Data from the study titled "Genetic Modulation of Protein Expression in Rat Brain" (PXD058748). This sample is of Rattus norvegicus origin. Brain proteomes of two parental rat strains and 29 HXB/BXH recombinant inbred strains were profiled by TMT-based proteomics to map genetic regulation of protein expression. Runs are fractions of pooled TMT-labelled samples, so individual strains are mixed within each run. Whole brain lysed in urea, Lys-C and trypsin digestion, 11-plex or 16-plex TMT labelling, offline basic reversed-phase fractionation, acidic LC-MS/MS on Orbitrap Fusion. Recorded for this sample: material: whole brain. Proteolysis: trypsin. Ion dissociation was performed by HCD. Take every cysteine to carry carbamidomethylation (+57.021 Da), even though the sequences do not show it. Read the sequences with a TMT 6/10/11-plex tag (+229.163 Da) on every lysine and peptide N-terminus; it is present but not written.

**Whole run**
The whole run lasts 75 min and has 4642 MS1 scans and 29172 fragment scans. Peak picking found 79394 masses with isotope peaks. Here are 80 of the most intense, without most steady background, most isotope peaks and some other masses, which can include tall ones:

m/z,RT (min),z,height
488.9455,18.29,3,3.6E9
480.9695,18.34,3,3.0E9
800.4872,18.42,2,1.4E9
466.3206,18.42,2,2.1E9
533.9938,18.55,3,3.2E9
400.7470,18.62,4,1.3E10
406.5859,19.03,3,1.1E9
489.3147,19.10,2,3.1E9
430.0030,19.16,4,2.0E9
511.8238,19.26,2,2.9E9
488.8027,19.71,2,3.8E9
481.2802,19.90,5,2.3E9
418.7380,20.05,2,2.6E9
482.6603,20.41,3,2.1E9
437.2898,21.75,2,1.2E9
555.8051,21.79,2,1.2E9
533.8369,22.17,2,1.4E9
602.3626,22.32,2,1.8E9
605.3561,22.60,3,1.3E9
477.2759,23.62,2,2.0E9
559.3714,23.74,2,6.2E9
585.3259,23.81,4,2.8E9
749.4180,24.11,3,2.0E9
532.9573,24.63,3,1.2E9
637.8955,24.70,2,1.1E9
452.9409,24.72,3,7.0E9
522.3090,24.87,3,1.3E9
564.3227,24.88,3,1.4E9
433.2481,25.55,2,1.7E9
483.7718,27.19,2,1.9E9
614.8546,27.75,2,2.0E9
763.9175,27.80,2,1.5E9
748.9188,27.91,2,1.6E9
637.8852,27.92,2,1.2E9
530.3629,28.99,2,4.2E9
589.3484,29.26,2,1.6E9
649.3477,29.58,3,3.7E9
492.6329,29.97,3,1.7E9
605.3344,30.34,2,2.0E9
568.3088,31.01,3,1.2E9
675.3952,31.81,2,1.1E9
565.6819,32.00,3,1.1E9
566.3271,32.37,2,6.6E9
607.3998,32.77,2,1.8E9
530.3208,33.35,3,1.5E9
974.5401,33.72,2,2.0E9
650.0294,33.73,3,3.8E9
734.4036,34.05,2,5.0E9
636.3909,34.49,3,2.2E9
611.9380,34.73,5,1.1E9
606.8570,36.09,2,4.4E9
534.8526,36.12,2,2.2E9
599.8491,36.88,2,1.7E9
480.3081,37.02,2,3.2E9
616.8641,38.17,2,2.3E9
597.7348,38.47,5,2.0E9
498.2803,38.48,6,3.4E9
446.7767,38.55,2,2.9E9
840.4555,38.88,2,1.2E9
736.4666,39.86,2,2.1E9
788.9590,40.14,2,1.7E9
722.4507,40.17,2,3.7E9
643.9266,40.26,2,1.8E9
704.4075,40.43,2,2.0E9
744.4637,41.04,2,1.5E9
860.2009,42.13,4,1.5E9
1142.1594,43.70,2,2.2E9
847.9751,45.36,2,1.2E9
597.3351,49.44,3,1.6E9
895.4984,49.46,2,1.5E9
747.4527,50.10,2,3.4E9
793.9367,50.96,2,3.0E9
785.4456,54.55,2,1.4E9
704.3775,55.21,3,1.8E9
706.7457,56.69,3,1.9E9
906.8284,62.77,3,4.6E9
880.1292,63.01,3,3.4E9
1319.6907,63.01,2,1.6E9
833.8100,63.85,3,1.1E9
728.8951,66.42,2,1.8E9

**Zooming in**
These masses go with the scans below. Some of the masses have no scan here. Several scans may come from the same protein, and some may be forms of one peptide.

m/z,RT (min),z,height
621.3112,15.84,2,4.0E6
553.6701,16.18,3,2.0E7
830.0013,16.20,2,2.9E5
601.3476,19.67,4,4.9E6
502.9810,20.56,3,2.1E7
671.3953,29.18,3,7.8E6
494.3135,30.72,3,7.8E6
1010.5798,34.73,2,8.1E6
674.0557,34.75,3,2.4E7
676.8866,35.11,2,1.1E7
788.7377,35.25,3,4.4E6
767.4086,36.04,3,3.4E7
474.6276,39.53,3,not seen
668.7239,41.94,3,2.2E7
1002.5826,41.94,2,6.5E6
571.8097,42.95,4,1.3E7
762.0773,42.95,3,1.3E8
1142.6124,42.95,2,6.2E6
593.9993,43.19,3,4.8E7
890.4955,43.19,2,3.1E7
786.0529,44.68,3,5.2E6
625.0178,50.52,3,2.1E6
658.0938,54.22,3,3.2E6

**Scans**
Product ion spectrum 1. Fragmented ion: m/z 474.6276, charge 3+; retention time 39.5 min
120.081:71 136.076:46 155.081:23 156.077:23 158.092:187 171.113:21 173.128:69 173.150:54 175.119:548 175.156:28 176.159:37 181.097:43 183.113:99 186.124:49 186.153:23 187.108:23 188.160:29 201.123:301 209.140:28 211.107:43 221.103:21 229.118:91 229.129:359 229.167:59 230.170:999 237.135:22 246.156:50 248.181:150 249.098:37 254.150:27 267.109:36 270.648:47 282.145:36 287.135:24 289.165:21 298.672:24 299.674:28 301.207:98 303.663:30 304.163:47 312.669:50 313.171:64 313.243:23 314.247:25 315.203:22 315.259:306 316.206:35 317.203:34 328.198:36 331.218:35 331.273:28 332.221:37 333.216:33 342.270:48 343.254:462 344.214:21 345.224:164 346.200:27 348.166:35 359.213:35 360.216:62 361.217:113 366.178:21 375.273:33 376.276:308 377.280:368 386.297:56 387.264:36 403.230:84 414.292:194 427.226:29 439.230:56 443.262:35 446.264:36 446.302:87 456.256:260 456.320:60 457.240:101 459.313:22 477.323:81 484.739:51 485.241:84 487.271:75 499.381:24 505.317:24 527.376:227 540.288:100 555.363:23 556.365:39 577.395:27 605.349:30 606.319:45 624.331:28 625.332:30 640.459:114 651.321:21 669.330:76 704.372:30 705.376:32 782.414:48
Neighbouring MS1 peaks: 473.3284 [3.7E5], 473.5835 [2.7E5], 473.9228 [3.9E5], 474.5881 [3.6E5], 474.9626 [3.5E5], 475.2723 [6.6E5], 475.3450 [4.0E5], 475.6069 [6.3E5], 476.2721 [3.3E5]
Peptide: AILLLEHVER (confidence 99%)
Fragment assignments: 158.092 [y1-NH3] | 175.119 [y1] | 230.170 [whole tag] | 270.648 [y4^2] | 287.135 [y2-NH3] | 301.207 [b1] | 304.163 [y2] | 348.166 [internal-EHV-H2O] | 366.178 [internal-EHV] | 386.297 [a2] | 403.230 [y3] | 414.292 [b2] | 499.381 [a3] | 527.376 [b3] | 540.288 [y4] | 640.459 [b4] | 651.321 [y5-H2O] | 669.330 [y5] | 782.414 [y6]

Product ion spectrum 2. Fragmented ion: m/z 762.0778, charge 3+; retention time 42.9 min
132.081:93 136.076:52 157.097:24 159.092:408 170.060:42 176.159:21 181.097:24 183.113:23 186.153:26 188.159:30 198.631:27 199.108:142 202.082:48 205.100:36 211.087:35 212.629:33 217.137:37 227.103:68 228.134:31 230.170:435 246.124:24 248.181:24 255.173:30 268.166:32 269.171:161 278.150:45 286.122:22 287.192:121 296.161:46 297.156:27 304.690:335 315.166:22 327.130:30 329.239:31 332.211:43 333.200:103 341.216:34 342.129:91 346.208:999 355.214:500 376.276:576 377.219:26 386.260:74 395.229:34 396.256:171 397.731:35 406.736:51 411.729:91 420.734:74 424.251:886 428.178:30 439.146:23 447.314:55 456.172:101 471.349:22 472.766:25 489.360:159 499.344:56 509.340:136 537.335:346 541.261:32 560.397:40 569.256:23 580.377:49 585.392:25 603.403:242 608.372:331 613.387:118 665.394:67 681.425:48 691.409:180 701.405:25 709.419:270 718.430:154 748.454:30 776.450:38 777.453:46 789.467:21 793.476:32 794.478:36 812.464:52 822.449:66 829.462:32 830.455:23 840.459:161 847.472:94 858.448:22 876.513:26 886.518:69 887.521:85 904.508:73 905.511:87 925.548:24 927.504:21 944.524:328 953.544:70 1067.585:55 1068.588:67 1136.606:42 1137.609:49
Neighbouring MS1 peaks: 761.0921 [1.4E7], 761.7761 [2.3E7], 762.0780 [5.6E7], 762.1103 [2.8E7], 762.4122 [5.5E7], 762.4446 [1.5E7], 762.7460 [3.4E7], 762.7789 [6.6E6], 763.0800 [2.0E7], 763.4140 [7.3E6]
Peptide: GHIATMLNSWPEDNIK (confidence 99%)
Fragment assignments: 159.092 [immonium W] | 199.108 [internal-PE-CO] | 202.082 [internal-NS] | 212.629 [b2^2] | 227.103 [internal-PE] | 228.134 [internal-LN] | 230.170 [whole tag] | 269.171 [b3^2] | 287.192 [b1] | 297.156 [internal-LNS-H2O] | 304.690 [b4^2] | 315.166 [internal-LNS] | 342.129 [internal-PED] | 346.208 [b5-H2O^2] | 355.214 [b5^2] | 376.276 [y1] | 396.256 [a2] | 411.729 [b6-H2O^2] | 420.734 [b6^2] | 424.251 [b2] | 456.172 [internal-PEDN] | 471.349 [y2-H2O] | 472.766 [y6^2] | 489.360 [y2] | 509.340 [a3] | 537.335 [b3] | 569.256 [internal-PEDNI] | 580.377 [a4] | 585.392 [y3-H2O] | 603.403 [y3] | 608.372 [b4] | 681.425 [a5] | 691.409 [b5-H2O] | 701.405 [y4-NH3] | 709.419 [b5] | 718.430 [y4] | 812.464 [a6] | 822.449 [b6-H2O] | 829.462 [y5-H2O] | 840.459 [b6] | 847.472 [y5] | 925.548 [a7] | 927.504 [y6-NH3] | 944.524 [y6] | 953.544 [b7] | 1067.585 [b8] | 1068.588 [b8 isotope] | 1136.606 [b9-H2O] | 1137.609 [b9-H2O isotope]

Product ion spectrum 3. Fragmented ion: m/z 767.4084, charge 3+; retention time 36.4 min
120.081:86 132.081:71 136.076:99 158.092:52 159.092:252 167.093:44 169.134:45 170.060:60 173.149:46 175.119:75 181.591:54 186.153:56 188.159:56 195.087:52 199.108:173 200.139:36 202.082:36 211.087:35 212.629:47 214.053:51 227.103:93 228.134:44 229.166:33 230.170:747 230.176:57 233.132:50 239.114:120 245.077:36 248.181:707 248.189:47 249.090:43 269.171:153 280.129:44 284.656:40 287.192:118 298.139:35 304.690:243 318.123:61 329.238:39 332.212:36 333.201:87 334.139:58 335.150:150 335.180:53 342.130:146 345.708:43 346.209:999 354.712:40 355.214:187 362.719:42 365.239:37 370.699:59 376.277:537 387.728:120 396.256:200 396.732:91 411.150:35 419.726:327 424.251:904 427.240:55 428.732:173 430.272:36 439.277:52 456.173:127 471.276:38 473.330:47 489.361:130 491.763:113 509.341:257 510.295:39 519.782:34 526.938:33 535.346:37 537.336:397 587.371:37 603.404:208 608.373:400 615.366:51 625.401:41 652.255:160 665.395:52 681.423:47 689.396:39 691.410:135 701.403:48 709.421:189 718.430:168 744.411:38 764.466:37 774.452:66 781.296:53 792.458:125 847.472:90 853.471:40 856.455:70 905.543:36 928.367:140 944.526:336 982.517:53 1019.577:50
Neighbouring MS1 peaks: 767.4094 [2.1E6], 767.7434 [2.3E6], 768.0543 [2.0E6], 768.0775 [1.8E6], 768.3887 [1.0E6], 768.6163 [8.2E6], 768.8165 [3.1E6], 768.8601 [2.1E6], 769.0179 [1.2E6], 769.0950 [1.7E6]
Against scan 2, this peptide measures about 15.99 Da heavier. Recurring here: scan 2's b5, b5^2, y1, y2, y3, y4, y5 and y6. Shifted by that mass, divided by the ion's charge: scan 2's b6 to 856.455, b6^2 to 428.732.
Peptide: GHIATM[Oxidation]LNSWPEDNIK (confidence 99%)
Fragment assignments: 159.092 [immonium W] | 199.108 [internal-PE-CO] | 200.139 [internal-LN-CO] | 202.082 [internal-NS] | 212.629 [b2^2] | 227.103 [internal-PE] | 228.134 [internal-LN] | 230.170 [whole tag] | 245.077 [internal-ED] | 249.090 [internal-TM[Oxidation]] | 269.171 [b3^2] | 287.192 [b1] | 304.690 [b4^2] | 342.130 [internal-PED] | 346.209 [b5-H2O^2] | 355.214 [b5^2] | 376.277 [y1] | 396.256 [a2] | 419.726 [b6-H2O^2] | 424.251 [b2] | 428.732 [b6^2] | 456.173 [internal-PEDN] | 489.361 [y2] | 509.341 [a3] | 537.336 [b3] | 603.404 [y3] | 608.373 [b4] | 681.423 [a5] | 691.410 [b5-H2O] | 701.403 [y4-NH3] | 709.421 [b5] | 718.430 [y4] | 792.458 [b6-CH4SO] | 847.472 [y5] | 856.455 [b6] | 905.543 [b7-CH4SO] | 944.526 [y6]

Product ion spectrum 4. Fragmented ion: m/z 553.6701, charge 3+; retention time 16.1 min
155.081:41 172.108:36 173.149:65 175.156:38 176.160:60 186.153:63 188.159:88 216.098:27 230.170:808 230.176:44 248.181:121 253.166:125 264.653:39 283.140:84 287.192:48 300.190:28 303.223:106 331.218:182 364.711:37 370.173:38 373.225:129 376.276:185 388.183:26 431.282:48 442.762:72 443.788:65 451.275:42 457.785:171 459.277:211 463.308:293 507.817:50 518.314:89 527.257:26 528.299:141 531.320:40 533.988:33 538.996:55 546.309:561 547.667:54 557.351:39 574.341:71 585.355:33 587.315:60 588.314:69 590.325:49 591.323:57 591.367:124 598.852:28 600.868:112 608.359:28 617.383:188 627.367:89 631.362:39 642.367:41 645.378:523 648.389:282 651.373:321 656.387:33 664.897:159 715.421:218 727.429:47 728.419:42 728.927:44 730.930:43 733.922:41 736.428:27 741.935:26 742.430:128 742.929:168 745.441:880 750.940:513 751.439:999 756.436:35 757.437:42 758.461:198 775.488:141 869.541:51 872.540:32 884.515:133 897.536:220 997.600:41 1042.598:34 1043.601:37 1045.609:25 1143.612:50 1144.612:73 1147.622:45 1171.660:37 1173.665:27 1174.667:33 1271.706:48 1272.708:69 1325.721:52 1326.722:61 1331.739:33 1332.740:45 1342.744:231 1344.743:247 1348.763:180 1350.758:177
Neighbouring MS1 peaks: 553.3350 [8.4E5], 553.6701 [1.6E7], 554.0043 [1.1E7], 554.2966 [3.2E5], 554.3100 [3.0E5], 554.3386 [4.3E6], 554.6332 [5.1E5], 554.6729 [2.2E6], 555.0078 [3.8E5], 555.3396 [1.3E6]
Peptide: TQSVLRPGQSK (confidence 99%)
Fragment assignments: 155.081 [internal-PG] | 216.098 [internal-QS] | 230.170 [whole tag] | 283.140 [internal-PGQ] | 300.190 [internal-SVL] | 303.223 [a1] | 331.218 [b1] | 364.711 [y5-NH3^2] | 370.173 [internal-PGQS] | 373.225 [y5^2] | 376.276 [y1] | 431.282 [a2] | 442.762 [y6-NH3^2] | 451.275 [y6^2] | 457.785 [b6^2] | 459.277 [b2] | 463.308 [y2] | 507.817 [y7^2] | 518.314 [a3] | 528.299 [b3-H2O] | 546.309 [b3] | 547.667 [prec-H2O^3] | 557.351 [y8^2] | 574.341 [y3-NH3] | 591.367 [y3] | 598.852 [b9^2] | 600.868 [y9^2] | 617.383 [a4] | 627.367 [b4-H2O] | 631.362 [y4-NH3] | 642.367 [b10^2] | 645.378 [b4] | 648.389 [y4] | 656.387 [y10-NH3^2] | 664.897 [y10^2] | 727.429 [y5-H2O] | 728.419 [y5-NH3] | 745.441 [y5] | 758.461 [b5] | 884.515 [y6-NH3] | 897.536 [b6-NH3] | 997.600 [y7-NH3]

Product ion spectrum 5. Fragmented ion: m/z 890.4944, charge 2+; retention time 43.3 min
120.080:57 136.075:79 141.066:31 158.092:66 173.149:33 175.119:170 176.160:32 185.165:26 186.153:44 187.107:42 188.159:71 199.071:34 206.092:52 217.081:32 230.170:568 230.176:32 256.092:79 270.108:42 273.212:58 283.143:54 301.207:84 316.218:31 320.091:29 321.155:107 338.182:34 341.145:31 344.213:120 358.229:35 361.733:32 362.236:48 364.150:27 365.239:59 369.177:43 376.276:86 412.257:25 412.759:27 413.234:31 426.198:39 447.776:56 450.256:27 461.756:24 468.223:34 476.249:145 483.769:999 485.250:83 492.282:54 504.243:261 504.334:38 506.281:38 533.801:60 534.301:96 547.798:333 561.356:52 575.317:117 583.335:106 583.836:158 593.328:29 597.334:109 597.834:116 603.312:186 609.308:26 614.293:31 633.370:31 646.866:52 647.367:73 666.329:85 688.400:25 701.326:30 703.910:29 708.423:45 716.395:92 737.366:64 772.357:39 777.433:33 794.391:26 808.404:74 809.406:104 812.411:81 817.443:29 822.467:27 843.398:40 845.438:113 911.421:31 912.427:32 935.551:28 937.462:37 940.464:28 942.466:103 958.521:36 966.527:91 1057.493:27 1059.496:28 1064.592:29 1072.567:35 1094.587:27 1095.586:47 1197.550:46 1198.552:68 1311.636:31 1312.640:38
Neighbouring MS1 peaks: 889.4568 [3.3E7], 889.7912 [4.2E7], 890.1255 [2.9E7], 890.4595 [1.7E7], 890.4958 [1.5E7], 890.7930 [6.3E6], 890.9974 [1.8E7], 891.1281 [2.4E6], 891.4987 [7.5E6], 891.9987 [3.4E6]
Peptide: NCVIELNFGQK (confidence 99%)
Fragment assignments: 120.080 [immonium F] | 230.170 [whole tag] | 316.218 [a1] | 344.213 [b1] | 376.276 [y1] | 476.249 [a2] | 504.243 [b2] | 504.334 [y2] | 561.356 [y3] | 575.317 [a3] | 603.312 [b3] | 688.400 [a4] | 708.423 [y4] | 716.395 [b4] | 817.443 [a5] | 822.467 [y5] | 845.438 [b5] | 935.551 [y6] | 958.521 [b6] | 1064.592 [y7] | 1072.567 [b7]

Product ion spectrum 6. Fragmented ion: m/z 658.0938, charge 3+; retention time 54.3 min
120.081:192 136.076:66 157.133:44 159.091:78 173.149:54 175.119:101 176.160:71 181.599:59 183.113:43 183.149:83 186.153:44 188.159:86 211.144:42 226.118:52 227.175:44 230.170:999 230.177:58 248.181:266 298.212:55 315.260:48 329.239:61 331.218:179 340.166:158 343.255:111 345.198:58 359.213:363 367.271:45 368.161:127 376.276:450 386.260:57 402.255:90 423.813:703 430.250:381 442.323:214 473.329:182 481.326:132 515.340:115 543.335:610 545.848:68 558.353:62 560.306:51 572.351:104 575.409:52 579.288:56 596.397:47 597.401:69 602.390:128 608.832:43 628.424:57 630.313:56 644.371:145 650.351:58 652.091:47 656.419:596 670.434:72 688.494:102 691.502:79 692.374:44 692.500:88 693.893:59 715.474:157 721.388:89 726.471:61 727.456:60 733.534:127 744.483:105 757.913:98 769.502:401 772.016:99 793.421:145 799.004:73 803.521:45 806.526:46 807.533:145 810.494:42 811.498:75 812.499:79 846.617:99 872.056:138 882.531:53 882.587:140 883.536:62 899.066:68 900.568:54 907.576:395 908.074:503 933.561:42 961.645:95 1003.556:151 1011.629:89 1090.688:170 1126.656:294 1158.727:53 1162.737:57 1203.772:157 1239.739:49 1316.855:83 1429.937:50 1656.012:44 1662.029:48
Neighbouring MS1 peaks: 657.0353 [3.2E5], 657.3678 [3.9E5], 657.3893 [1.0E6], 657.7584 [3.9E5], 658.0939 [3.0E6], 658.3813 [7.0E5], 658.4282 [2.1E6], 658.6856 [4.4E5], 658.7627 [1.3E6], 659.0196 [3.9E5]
Peptide: EALLLLEDIKK (confidence 99%)
Fragment assignments: 227.175 [internal-LL] | 230.170 [whole tag] | 298.212 [internal-ALL] | 331.218 [a1] | 359.213 [b1] | 367.271 [y2^2] | 376.276 [y1] | 402.255 [a2] | 423.813 [y3^2] | 430.250 [b2] | 481.326 [y4^2] | 515.340 [a3] | 543.335 [b3] | 545.848 [y5^2] | 602.390 [y6^2] | 628.424 [a4] | 652.091 [prec-H2O^3] | 656.419 [b4] | 715.474 [y8^2] | 733.534 [y2] | 769.502 [b5] | 772.016 [y9^2] | 799.004 [b10^2] | 807.533 [y10^2] | 846.617 [y3] | 882.587 [b6] | 961.645 [y4] | 1011.629 [b7] | 1090.688 [y5] | 1126.656 [b8] | 1203.772 [y6] | 1239.739 [b9] | 1316.855 [y7] | 1429.937 [y8]

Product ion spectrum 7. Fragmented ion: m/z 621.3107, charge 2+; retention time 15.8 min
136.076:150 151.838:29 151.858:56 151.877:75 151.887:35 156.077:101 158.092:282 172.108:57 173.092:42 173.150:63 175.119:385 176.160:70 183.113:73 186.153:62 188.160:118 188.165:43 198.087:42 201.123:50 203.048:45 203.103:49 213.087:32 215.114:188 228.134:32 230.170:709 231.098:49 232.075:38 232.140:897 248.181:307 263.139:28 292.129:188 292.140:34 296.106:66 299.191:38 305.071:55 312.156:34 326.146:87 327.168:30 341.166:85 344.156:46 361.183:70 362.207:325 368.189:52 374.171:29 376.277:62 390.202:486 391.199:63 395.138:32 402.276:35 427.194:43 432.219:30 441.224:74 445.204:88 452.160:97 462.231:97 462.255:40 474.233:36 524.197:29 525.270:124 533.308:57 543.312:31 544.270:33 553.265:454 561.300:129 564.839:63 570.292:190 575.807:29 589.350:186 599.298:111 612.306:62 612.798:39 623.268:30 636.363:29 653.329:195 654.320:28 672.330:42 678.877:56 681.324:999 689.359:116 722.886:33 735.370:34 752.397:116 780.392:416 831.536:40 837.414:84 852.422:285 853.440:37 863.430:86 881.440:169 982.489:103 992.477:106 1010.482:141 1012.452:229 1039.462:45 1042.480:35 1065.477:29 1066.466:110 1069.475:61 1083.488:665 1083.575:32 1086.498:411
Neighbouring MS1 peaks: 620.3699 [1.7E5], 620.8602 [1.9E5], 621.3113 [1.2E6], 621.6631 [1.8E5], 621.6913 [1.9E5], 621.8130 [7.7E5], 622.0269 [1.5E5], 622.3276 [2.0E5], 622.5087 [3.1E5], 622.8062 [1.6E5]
Peptide: CYQVTEGR (confidence 99%)
Fragment assignments: 136.076 [immonium Y] | 158.092 [y1-NH3] | 175.119 [y1] | 183.113 [internal-VT-H2O] | 201.123 [internal-VT] | 203.103 [internal-TE-CO] | 213.087 [internal-TE-H2O] | 215.114 [y2-NH3] | 228.134 [internal-QV] | 230.170 [whole tag] | 231.098 [internal-TE] | 232.140 [y2] | 292.129 [internal-YQ] | 344.156 [y3-NH3] | 361.183 [y3] | 362.207 [a1] | 390.202 [b1] | 391.199 [internal-YQV] | 445.204 [y4-NH3] | 462.231 [y4] | 525.270 [a2] | 544.270 [y5-NH3] | 553.265 [b2] | 561.300 [y5] | 612.306 [prec-H2O^2] | 612.798 [prec-NH3^2] | 653.329 [a3] | 672.330 [y6-NH3] | 681.324 [b3] | 689.359 [y6] | 752.397 [a4] | 780.392 [b4] | 852.422 [y7] | 853.440 [a5] | 863.430 [b5-H2O] | 881.440 [b5] | 982.489 [a6] | 992.477 [b6-H2O] | 1010.482 [b6]

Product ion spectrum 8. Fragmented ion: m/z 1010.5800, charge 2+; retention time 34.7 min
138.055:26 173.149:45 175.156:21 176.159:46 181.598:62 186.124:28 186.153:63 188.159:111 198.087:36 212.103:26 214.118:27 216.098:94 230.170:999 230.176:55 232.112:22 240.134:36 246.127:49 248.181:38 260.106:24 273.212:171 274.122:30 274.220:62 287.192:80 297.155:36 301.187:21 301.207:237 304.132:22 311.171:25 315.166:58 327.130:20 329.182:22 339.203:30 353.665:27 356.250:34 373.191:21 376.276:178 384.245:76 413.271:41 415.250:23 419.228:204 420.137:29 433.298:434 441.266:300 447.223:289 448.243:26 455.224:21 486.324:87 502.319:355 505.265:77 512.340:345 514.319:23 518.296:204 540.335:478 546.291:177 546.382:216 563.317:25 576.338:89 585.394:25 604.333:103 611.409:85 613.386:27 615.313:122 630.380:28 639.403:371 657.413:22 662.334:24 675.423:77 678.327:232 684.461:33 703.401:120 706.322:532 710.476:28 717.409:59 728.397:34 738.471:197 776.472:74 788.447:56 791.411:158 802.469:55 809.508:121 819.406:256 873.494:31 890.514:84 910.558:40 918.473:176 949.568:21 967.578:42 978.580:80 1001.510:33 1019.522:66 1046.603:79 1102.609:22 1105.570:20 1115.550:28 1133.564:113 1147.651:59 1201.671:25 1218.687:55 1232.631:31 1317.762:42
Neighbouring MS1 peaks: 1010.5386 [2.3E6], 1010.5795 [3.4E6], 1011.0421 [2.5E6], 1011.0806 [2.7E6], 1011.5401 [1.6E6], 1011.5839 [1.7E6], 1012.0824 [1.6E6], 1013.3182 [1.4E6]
Peptide: AM[Oxidation]GVVVATGVNTEIGK (confidence 99%)
Fragment assignments: 230.170 [whole tag] | 273.212 [a1] | 297.155 [internal-VNT-H2O] | 301.207 [b1] | 304.132 [internal-M[Oxidation]GV] | 315.166 [internal-VNT] | 329.182 [internal-VATG] | 376.276 [y1] | 384.245 [b2-CH4SO] | 433.298 [y2] | 441.266 [b3-CH4SO] | 448.243 [b2] | 505.265 [b3] | 540.335 [b4-CH4SO] | 546.382 [y3] | 576.338 [a4] | 604.333 [b4] | 639.403 [b5-CH4SO] | 657.413 [y4-H2O] | 675.423 [y4] | 703.401 [b5] | 738.471 [b6-CH4SO] | 776.472 [y5] | 802.469 [b6] | 809.508 [b7-CH4SO] | 890.514 [y6] | 910.558 [b8-CH4SO] | 967.578 [b9-CH4SO] | 978.580 [prec-CH4SO^2] | 1046.603 [y8] | 1147.651 [y9] | 1201.671 [y10-NH3] | 1218.687 [y10] | 1317.762 [y11]

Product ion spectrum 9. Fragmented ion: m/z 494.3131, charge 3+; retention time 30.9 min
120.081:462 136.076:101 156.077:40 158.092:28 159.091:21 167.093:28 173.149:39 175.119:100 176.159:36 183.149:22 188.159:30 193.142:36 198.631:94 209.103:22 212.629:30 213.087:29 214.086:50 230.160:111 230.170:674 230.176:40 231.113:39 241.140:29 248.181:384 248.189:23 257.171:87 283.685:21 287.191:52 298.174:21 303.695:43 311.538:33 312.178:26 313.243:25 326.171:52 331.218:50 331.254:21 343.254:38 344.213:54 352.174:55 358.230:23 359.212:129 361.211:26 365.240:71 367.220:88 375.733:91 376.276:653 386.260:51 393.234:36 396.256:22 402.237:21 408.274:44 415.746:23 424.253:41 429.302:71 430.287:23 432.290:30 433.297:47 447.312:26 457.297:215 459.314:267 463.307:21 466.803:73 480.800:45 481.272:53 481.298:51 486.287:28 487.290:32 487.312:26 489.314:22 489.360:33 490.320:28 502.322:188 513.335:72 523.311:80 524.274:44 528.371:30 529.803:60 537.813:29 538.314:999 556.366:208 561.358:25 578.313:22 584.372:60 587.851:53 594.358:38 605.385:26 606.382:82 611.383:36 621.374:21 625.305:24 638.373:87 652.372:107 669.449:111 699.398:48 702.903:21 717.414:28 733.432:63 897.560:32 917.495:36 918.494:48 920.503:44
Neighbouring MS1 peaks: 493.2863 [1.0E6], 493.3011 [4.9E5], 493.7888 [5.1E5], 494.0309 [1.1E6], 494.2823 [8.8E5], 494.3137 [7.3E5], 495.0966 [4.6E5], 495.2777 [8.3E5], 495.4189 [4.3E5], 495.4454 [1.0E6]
Peptide: GGIVLIDAHK (confidence 99%)
Fragment assignments: 230.170 [whole tag] | 257.171 [y2^2] | 287.191 [b1] | 344.213 [b2] | 376.276 [y1] | 429.302 [a3] | 457.297 [b3] | 513.335 [y2] | 528.371 [a4] | 556.366 [b4] | 584.372 [y3] | 669.449 [b5] | 699.398 [y4] | 897.560 [b7]

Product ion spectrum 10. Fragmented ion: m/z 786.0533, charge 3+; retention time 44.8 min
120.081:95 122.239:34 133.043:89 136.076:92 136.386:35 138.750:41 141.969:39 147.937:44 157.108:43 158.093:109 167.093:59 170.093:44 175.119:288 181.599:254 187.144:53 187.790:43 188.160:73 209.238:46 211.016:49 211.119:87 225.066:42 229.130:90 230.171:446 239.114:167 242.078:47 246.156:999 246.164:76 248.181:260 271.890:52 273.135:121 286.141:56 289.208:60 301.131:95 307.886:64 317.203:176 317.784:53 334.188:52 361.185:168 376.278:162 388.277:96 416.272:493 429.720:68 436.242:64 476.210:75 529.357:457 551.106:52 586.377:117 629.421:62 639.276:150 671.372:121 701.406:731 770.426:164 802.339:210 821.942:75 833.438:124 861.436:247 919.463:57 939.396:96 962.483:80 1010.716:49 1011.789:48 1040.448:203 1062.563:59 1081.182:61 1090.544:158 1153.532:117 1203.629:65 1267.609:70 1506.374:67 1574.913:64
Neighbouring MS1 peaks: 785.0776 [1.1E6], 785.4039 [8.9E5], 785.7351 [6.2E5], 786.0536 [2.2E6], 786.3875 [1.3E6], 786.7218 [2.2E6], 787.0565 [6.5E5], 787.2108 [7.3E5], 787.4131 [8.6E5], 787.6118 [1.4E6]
Peptide: SVIGDCTQLLTHYYDDAR (confidence 99%)
Fragment assignments: 133.043 [immonium C(cam)] | 136.076 [immonium Y] | 157.108 [y1-H2O] | 158.093 [y1-NH3] | 175.119 [y1] | 211.119 [internal-TH-CO] | 229.130 [y2-NH3] | 230.171 [whole tag] | 239.114 [internal-TH] | 246.156 [y2] | 273.135 [internal-HY-CO] | 286.141 [internal-IGD] | 289.208 [a1] | 301.131 [internal-HY] | 317.203 [b1] | 361.185 [y3] | 388.277 [a2] | 416.272 [b2] | 476.210 [y4] | 529.357 [b3] | 586.377 [b4] | 639.276 [y5] | 701.406 [b5] | 802.339 [y6] | 833.438 [a6] | 861.436 [b6] | 939.396 [y7] | 962.483 [b7] | 1040.448 [y8] | 1090.544 [b8] | 1153.532 [y9] | 1203.629 [b9]

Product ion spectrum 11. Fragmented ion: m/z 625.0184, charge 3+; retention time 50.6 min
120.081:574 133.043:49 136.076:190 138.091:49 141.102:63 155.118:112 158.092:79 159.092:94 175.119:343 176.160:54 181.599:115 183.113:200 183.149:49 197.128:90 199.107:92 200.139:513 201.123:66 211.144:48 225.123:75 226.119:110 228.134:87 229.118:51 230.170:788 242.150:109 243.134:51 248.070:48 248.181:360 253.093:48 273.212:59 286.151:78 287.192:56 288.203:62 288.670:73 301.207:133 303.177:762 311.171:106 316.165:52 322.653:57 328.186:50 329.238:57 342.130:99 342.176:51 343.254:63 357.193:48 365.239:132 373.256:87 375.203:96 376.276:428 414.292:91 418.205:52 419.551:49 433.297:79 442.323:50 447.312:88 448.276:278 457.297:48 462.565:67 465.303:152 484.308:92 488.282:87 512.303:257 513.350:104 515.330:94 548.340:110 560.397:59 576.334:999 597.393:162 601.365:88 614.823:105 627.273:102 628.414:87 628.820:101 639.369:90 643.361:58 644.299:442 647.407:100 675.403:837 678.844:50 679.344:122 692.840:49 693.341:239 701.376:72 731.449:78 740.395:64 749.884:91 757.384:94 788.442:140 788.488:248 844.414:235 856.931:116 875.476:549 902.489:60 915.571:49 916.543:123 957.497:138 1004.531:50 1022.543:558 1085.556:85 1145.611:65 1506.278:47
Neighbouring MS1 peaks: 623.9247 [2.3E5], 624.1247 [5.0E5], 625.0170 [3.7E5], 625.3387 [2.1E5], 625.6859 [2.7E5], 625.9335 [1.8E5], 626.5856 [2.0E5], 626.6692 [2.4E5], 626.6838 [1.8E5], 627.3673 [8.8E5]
Peptide: AFQVIQLSLPEDQR (confidence 99%)
Fragment assignments: 120.081 [immonium F] | 158.092 [y1-NH3] | 175.119 [y1] | 230.170 [whole tag] | 273.212 [a1] | 286.151 [y2-NH3] | 301.207 [b1] | 303.177 [y2] | 322.653 [y5^2] | 342.130 [internal-PED] | 375.203 [internal-FQV] | 418.205 [y3] | 448.276 [b2] | 548.340 [a3] | 576.334 [b3] | 627.273 [y5-NH3] | 644.299 [y5] | 647.407 [a4] | 675.403 [b4] | 757.384 [y6] | 788.488 [b5] | 844.414 [y7] | 916.543 [b6] | 957.497 [y8] | 1085.556 [y9]

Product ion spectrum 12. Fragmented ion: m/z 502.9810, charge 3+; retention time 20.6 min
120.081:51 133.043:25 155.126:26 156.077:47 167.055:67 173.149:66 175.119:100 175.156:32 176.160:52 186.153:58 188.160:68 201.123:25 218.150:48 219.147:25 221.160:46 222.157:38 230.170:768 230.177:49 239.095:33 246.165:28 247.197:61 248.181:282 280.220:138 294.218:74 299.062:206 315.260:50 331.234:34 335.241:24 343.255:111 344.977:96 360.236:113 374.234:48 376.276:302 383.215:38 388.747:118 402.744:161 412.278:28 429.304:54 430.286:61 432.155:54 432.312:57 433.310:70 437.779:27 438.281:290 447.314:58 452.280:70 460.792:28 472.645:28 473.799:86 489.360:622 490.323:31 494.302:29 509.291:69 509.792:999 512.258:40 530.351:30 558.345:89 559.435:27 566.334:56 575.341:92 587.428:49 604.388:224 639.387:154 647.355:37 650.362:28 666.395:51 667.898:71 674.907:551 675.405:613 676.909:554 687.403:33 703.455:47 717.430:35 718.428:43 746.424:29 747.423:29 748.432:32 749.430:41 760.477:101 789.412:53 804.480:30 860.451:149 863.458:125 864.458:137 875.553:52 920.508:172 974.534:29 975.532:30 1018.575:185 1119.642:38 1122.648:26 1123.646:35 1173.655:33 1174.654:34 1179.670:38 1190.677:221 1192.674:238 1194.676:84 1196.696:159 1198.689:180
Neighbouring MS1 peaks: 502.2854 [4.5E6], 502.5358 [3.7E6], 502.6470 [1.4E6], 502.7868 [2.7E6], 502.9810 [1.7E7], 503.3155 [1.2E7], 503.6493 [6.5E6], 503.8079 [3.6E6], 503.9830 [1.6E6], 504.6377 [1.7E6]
Peptide: KCGVDIK (confidence 99%)
Fragment assignments: 133.043 [immonium C(cam)] | 230.170 [whole tag] | 294.218 [b1^2] | 374.234 [b2^2] | 376.276 [y1] | 402.744 [b3^2] | 432.155 [internal-CGVD] | 452.280 [b4^2] | 489.360 [y2] | 509.792 [b5^2] | 559.435 [a1] | 566.334 [b6^2] | 587.428 [b1] | 604.388 [y3] | 703.455 [y4] | 760.477 [y5] | 804.480 [b3] | 920.508 [y6] | 1018.575 [b5]

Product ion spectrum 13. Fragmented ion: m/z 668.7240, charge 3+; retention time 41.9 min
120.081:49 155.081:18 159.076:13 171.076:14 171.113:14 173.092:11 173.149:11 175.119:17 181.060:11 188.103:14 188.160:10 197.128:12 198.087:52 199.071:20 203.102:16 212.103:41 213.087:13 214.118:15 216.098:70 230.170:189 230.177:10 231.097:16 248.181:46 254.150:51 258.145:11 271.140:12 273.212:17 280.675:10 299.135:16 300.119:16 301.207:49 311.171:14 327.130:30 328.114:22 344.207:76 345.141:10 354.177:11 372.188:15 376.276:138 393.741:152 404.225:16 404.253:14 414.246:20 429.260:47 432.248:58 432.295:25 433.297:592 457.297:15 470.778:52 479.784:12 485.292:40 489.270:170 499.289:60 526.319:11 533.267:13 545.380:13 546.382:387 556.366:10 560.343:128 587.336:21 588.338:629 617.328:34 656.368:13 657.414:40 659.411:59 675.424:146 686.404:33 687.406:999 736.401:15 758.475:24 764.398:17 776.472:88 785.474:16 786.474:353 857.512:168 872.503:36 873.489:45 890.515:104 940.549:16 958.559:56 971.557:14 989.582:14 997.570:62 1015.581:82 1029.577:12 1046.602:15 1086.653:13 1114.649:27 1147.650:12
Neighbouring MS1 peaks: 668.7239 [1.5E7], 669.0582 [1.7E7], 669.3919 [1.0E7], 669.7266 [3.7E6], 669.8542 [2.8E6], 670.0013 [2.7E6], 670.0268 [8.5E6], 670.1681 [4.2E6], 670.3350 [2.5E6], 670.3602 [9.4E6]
Compared with scan 8, the neutral mass is about 16.00 Da lighter. Shared peaks include scan 8's y1, y2, y3, y4, y5, y6, y8 and y9. Moved by the same mass: that scan's b2 to 432.248, b3 to 489.270, b4 to 588.338, b5 to 687.406, b6 to 786.474.
Peptide: AMGVVVATGVNTEIGK (confidence 99%)
Fragment assignments: 155.081 [internal-AT-H2O] | 159.076 [internal-TG] | 171.113 [internal-VA] | 173.092 [internal-AT] | 188.103 [internal-NT-CO] | 198.087 [internal-NT-H2O] | 203.102 [internal-TE-CO] | 213.087 [internal-TE-H2O] | 214.118 [internal-VN] | 216.098 [internal-NT] | 230.170 [whole tag] | 231.097 [internal-TE] | 258.145 [internal-TGV] | 271.140 [internal-GVN] | 273.212 [a1] | 301.207 [b1] | 327.130 [internal-NTE-H2O] | 345.141 [internal-NTE] | 372.188 [internal-TGVN] | 376.276 [y1] | 404.253 [a2] | 432.248 [b2] | 433.297 [y2] | 489.270 [b3] | 546.382 [y3] | 560.343 [a4] | 588.338 [b4] | 657.414 [y4-H2O] | 659.411 [a5] | 675.424 [y4] | 687.406 [b5] | 758.475 [a6] | 776.472 [y5] | 786.474 [b6] | 857.512 [b7] | 872.503 [y6-H2O] | 873.489 [y6-NH3] | 890.515 [y6] | 940.549 [b8-H2O] | 958.559 [b8] | 989.582 [y7] | 997.570 [b9-H2O] | 1015.581 [b9] | 1029.577 [y8-NH3] | 1046.602 [y8] | 1086.653 [a10] | 1114.649 [b10] | 1147.650 [y9]

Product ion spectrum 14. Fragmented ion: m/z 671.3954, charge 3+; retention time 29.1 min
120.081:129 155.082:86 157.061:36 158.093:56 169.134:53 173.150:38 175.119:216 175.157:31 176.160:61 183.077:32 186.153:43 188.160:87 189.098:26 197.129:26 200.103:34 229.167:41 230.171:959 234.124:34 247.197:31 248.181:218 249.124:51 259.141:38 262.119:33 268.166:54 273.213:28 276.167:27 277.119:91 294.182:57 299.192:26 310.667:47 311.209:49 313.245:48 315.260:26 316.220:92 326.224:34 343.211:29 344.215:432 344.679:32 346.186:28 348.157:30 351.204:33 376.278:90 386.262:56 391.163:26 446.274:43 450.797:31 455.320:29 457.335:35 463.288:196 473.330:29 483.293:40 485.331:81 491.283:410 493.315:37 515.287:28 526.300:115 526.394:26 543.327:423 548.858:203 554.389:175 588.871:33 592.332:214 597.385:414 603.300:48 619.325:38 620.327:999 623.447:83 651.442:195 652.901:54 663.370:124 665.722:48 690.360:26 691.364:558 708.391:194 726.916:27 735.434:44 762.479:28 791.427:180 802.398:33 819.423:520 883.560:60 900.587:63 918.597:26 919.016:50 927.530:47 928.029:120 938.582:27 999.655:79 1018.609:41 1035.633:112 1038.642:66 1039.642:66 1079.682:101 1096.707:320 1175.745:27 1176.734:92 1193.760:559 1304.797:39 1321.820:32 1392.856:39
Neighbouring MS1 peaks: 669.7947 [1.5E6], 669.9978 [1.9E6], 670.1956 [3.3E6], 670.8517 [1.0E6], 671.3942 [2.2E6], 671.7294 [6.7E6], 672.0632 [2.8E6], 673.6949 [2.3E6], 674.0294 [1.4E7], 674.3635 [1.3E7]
Peptide: NFEAQPPVKPGLTR (confidence 99%)
Fragment assignments: 120.081 [immonium F] | 155.082 [internal-PG] | 158.093 [y1-NH3] | 169.134 [internal-PV-CO] | 175.119 [y1] | 197.129 [internal-PV] | 200.103 [internal-AQ] | 230.171 [whole tag] | 249.124 [internal-FE-CO] | 259.141 [y2-NH3] | 268.166 [internal-PGL] | 276.167 [y2] | 277.119 [internal-FE] | 294.182 [internal-PPV] | 316.220 [a1] | 344.215 [b1] | 348.157 [internal-FEA] | 446.274 [y4] | 450.797 [y6^2] | 455.320 [internal-KP] | 457.335 [internal-VK] | 463.288 [a2] | 491.283 [b2] | 526.300 [y5-NH3] | 543.327 [y5] | 548.858 [y8^2] | 554.389 [internal-PVK] | 588.871 [y9-NH3^2] | 592.332 [a3] | 597.385 [y9^2] | 603.300 [b3-NH3] | 620.327 [b3] | 651.442 [internal-PPVK] | 652.901 [y10-NH3^2] | 663.370 [a4] | 665.722 [prec-NH3^3] | 691.364 [b4] | 726.916 [b9-NH3^2] | 735.434 [b9^2] | 791.427 [a5] | 802.398 [b5-NH3] | 819.423 [b5] | 883.560 [y6-NH3] | 900.587 [y6] | 999.655 [y7] | 1079.682 [y8-NH3] | 1096.707 [y8] | 1175.745 [y9-H2O] | 1176.734 [y9-NH3] | 1193.760 [y9] | 1304.797 [y10-NH3] | 1321.820 [y10] | 1392.856 [y11]

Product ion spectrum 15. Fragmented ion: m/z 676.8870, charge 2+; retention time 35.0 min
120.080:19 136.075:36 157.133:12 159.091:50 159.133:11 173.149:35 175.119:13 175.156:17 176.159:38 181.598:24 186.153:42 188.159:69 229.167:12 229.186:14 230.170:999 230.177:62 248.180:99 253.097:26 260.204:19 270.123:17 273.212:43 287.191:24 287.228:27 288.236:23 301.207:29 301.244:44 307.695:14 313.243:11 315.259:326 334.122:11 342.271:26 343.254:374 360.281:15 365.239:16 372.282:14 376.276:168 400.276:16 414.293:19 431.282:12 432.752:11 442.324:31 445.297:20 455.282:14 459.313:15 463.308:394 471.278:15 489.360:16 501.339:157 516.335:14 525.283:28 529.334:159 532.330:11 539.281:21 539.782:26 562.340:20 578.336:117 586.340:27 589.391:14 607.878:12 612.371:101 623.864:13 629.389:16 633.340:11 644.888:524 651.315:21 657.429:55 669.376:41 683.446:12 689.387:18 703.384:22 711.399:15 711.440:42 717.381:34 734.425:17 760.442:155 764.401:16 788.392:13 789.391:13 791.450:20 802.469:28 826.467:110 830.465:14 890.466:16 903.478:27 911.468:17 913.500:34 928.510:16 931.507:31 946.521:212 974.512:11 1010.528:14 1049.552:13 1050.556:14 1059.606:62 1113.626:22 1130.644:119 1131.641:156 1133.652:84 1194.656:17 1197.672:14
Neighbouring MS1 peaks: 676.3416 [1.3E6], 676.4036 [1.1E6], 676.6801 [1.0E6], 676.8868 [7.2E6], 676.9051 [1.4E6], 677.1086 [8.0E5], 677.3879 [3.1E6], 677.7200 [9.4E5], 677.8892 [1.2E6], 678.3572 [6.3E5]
Peptide: IWM[Oxidation]VDSK (confidence 95%)
Fragment assignments: 159.091 [immonium W] | 230.170 [whole tag] | 315.259 [a1] | 343.254 [b1] | 376.276 [y1] | 445.297 [y2-H2O] | 463.308 [y2] | 501.339 [a2] | 529.334 [b2] | 578.336 [y3] | 612.371 [b3-CH4SO] | 644.888 [prec-CH4SO^2] | 711.440 [b4-CH4SO] | 760.442 [y5-CH4SO] | 826.467 [b5-CH4SO] | 890.466 [b5] | 913.500 [b6-CH4SO] | 946.521 [y6-CH4SO] | 1010.528 [y6]

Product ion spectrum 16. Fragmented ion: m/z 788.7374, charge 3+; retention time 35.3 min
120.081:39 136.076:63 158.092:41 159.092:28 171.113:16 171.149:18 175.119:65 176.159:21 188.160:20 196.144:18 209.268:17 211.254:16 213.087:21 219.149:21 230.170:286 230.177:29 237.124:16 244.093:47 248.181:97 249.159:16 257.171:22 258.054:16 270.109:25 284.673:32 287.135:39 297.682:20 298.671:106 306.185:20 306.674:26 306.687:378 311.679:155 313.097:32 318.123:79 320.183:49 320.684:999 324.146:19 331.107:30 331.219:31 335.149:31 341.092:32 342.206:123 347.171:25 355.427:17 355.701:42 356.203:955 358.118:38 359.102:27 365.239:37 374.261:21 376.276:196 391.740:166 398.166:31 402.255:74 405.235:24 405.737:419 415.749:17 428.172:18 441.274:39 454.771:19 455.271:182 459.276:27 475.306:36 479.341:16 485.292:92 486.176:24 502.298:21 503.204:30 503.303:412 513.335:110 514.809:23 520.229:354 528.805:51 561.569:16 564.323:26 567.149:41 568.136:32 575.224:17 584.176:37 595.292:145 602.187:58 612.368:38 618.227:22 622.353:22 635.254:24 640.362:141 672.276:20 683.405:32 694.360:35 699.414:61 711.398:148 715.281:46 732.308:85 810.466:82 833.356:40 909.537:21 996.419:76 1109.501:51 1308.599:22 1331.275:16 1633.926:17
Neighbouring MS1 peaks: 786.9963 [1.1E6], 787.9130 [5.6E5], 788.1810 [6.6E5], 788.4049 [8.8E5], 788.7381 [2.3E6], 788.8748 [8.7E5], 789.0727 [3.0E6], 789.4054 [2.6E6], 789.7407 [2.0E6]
Peptide: TATHAVVFAQLYTPDGQCR (confidence 99%)
Fragment assignments: 120.081 [immonium F] | 136.076 [immonium Y] | 158.092 [y1-NH3] | 171.113 [internal-AV] | 175.119 [y1] | 213.087 [internal-PD] | 230.170 [whole tag] | 270.109 [internal-PDG] | 311.679 [b4-H2O^2] | 318.123 [y2-NH3] | 320.684 [b4^2] | 331.219 [b1] | 335.149 [y2] | 347.171 [internal-FAQ] | 356.203 [b5^2] | 374.261 [a2] | 398.166 [internal-PDGQ] | 402.255 [b2] | 405.737 [b6^2] | 455.271 [b7^2] | 475.306 [a3] | 485.292 [b3-H2O] | 503.204 [y4-NH3] | 503.303 [b3] | 520.229 [y4] | 528.805 [b8^2] | 564.323 [b9^2] | 612.368 [a4] | 618.227 [y5-NH3] | 622.353 [b4-H2O] | 635.254 [y5] | 640.362 [b4] | 683.405 [a5] | 711.398 [b5] | 715.281 [y6-NH3] | 732.308 [y6] | 810.466 [b6] | 833.356 [y7] | 909.537 [b7] | 996.419 [y8] | 1109.501 [y9] | 1308.599 [y11]

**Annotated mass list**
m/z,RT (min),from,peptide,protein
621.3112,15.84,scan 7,CYQVTEGR,Me3
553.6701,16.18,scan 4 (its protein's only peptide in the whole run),TQSVLRPGQSK,Osbp2 (rests on one peptide)
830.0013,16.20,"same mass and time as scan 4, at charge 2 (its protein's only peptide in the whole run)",TQSVLRPGQSK,Osbp2 (rests on one peptide)
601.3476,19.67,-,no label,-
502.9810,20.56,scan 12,KCGVDIK,Acsl6
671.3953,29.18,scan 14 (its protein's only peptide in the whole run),NFEAQPPVKPGLTR,Sash1 (rests on one peptide)
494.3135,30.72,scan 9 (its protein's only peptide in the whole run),GGIVLIDAHK,Herc1 (rests on one peptide)
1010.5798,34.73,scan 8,AM[Oxidation]GVVVATGVNTEIGK,Atp2a2
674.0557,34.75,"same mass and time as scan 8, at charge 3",AM[Oxidation]GVVVATGVNTEIGK,Atp2a2
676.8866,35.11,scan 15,IWM[Oxidation]VDSK,Me3
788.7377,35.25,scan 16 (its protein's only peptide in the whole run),TATHAVVFAQLYTPDGQCR,Acox3 (rests on one peptide)
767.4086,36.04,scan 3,GHIATM[Oxidation]LNSWPEDNIK,Me3
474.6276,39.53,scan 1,AILLLEHVER,Acsl6
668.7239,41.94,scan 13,AMGVVVATGVNTEIGK,Atp2a2
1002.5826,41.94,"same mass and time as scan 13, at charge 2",AMGVVVATGVNTEIGK,Atp2a2
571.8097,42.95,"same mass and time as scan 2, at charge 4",GHIATMLNSWPEDNIK,Me3
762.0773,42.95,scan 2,GHIATMLNSWPEDNIK,Me3
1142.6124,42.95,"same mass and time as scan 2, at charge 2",GHIATMLNSWPEDNIK,Me3
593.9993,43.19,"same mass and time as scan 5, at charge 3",NCVIELNFGQK,Hnrnpul2
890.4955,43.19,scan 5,NCVIELNFGQK,Hnrnpul2
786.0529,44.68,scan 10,SVIGDCTQLLTHYYDDAR,Acsl6
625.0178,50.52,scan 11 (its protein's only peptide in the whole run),AFQVIQLSLPEDQR,Fstl5 (rests on one peptide)
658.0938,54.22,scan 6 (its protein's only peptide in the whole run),EALLLLEDIKK,Prorp (rests on one peptide)

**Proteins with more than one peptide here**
- Scans 1, 10 and 12: 3 peptides of Long-chain-fatty-acid--CoA ligase 6 (Acsl6, P33124). These scans cover residues 73-90, 206-215 and 240-246 of its 697 residues.
- Scans 2, 3, 7 and 15: 3 peptides of Malic enzyme (Me3, A0A0G2K4C6). These scans cover residues 166-181, 420-426 and 509-516 of its 658 residues.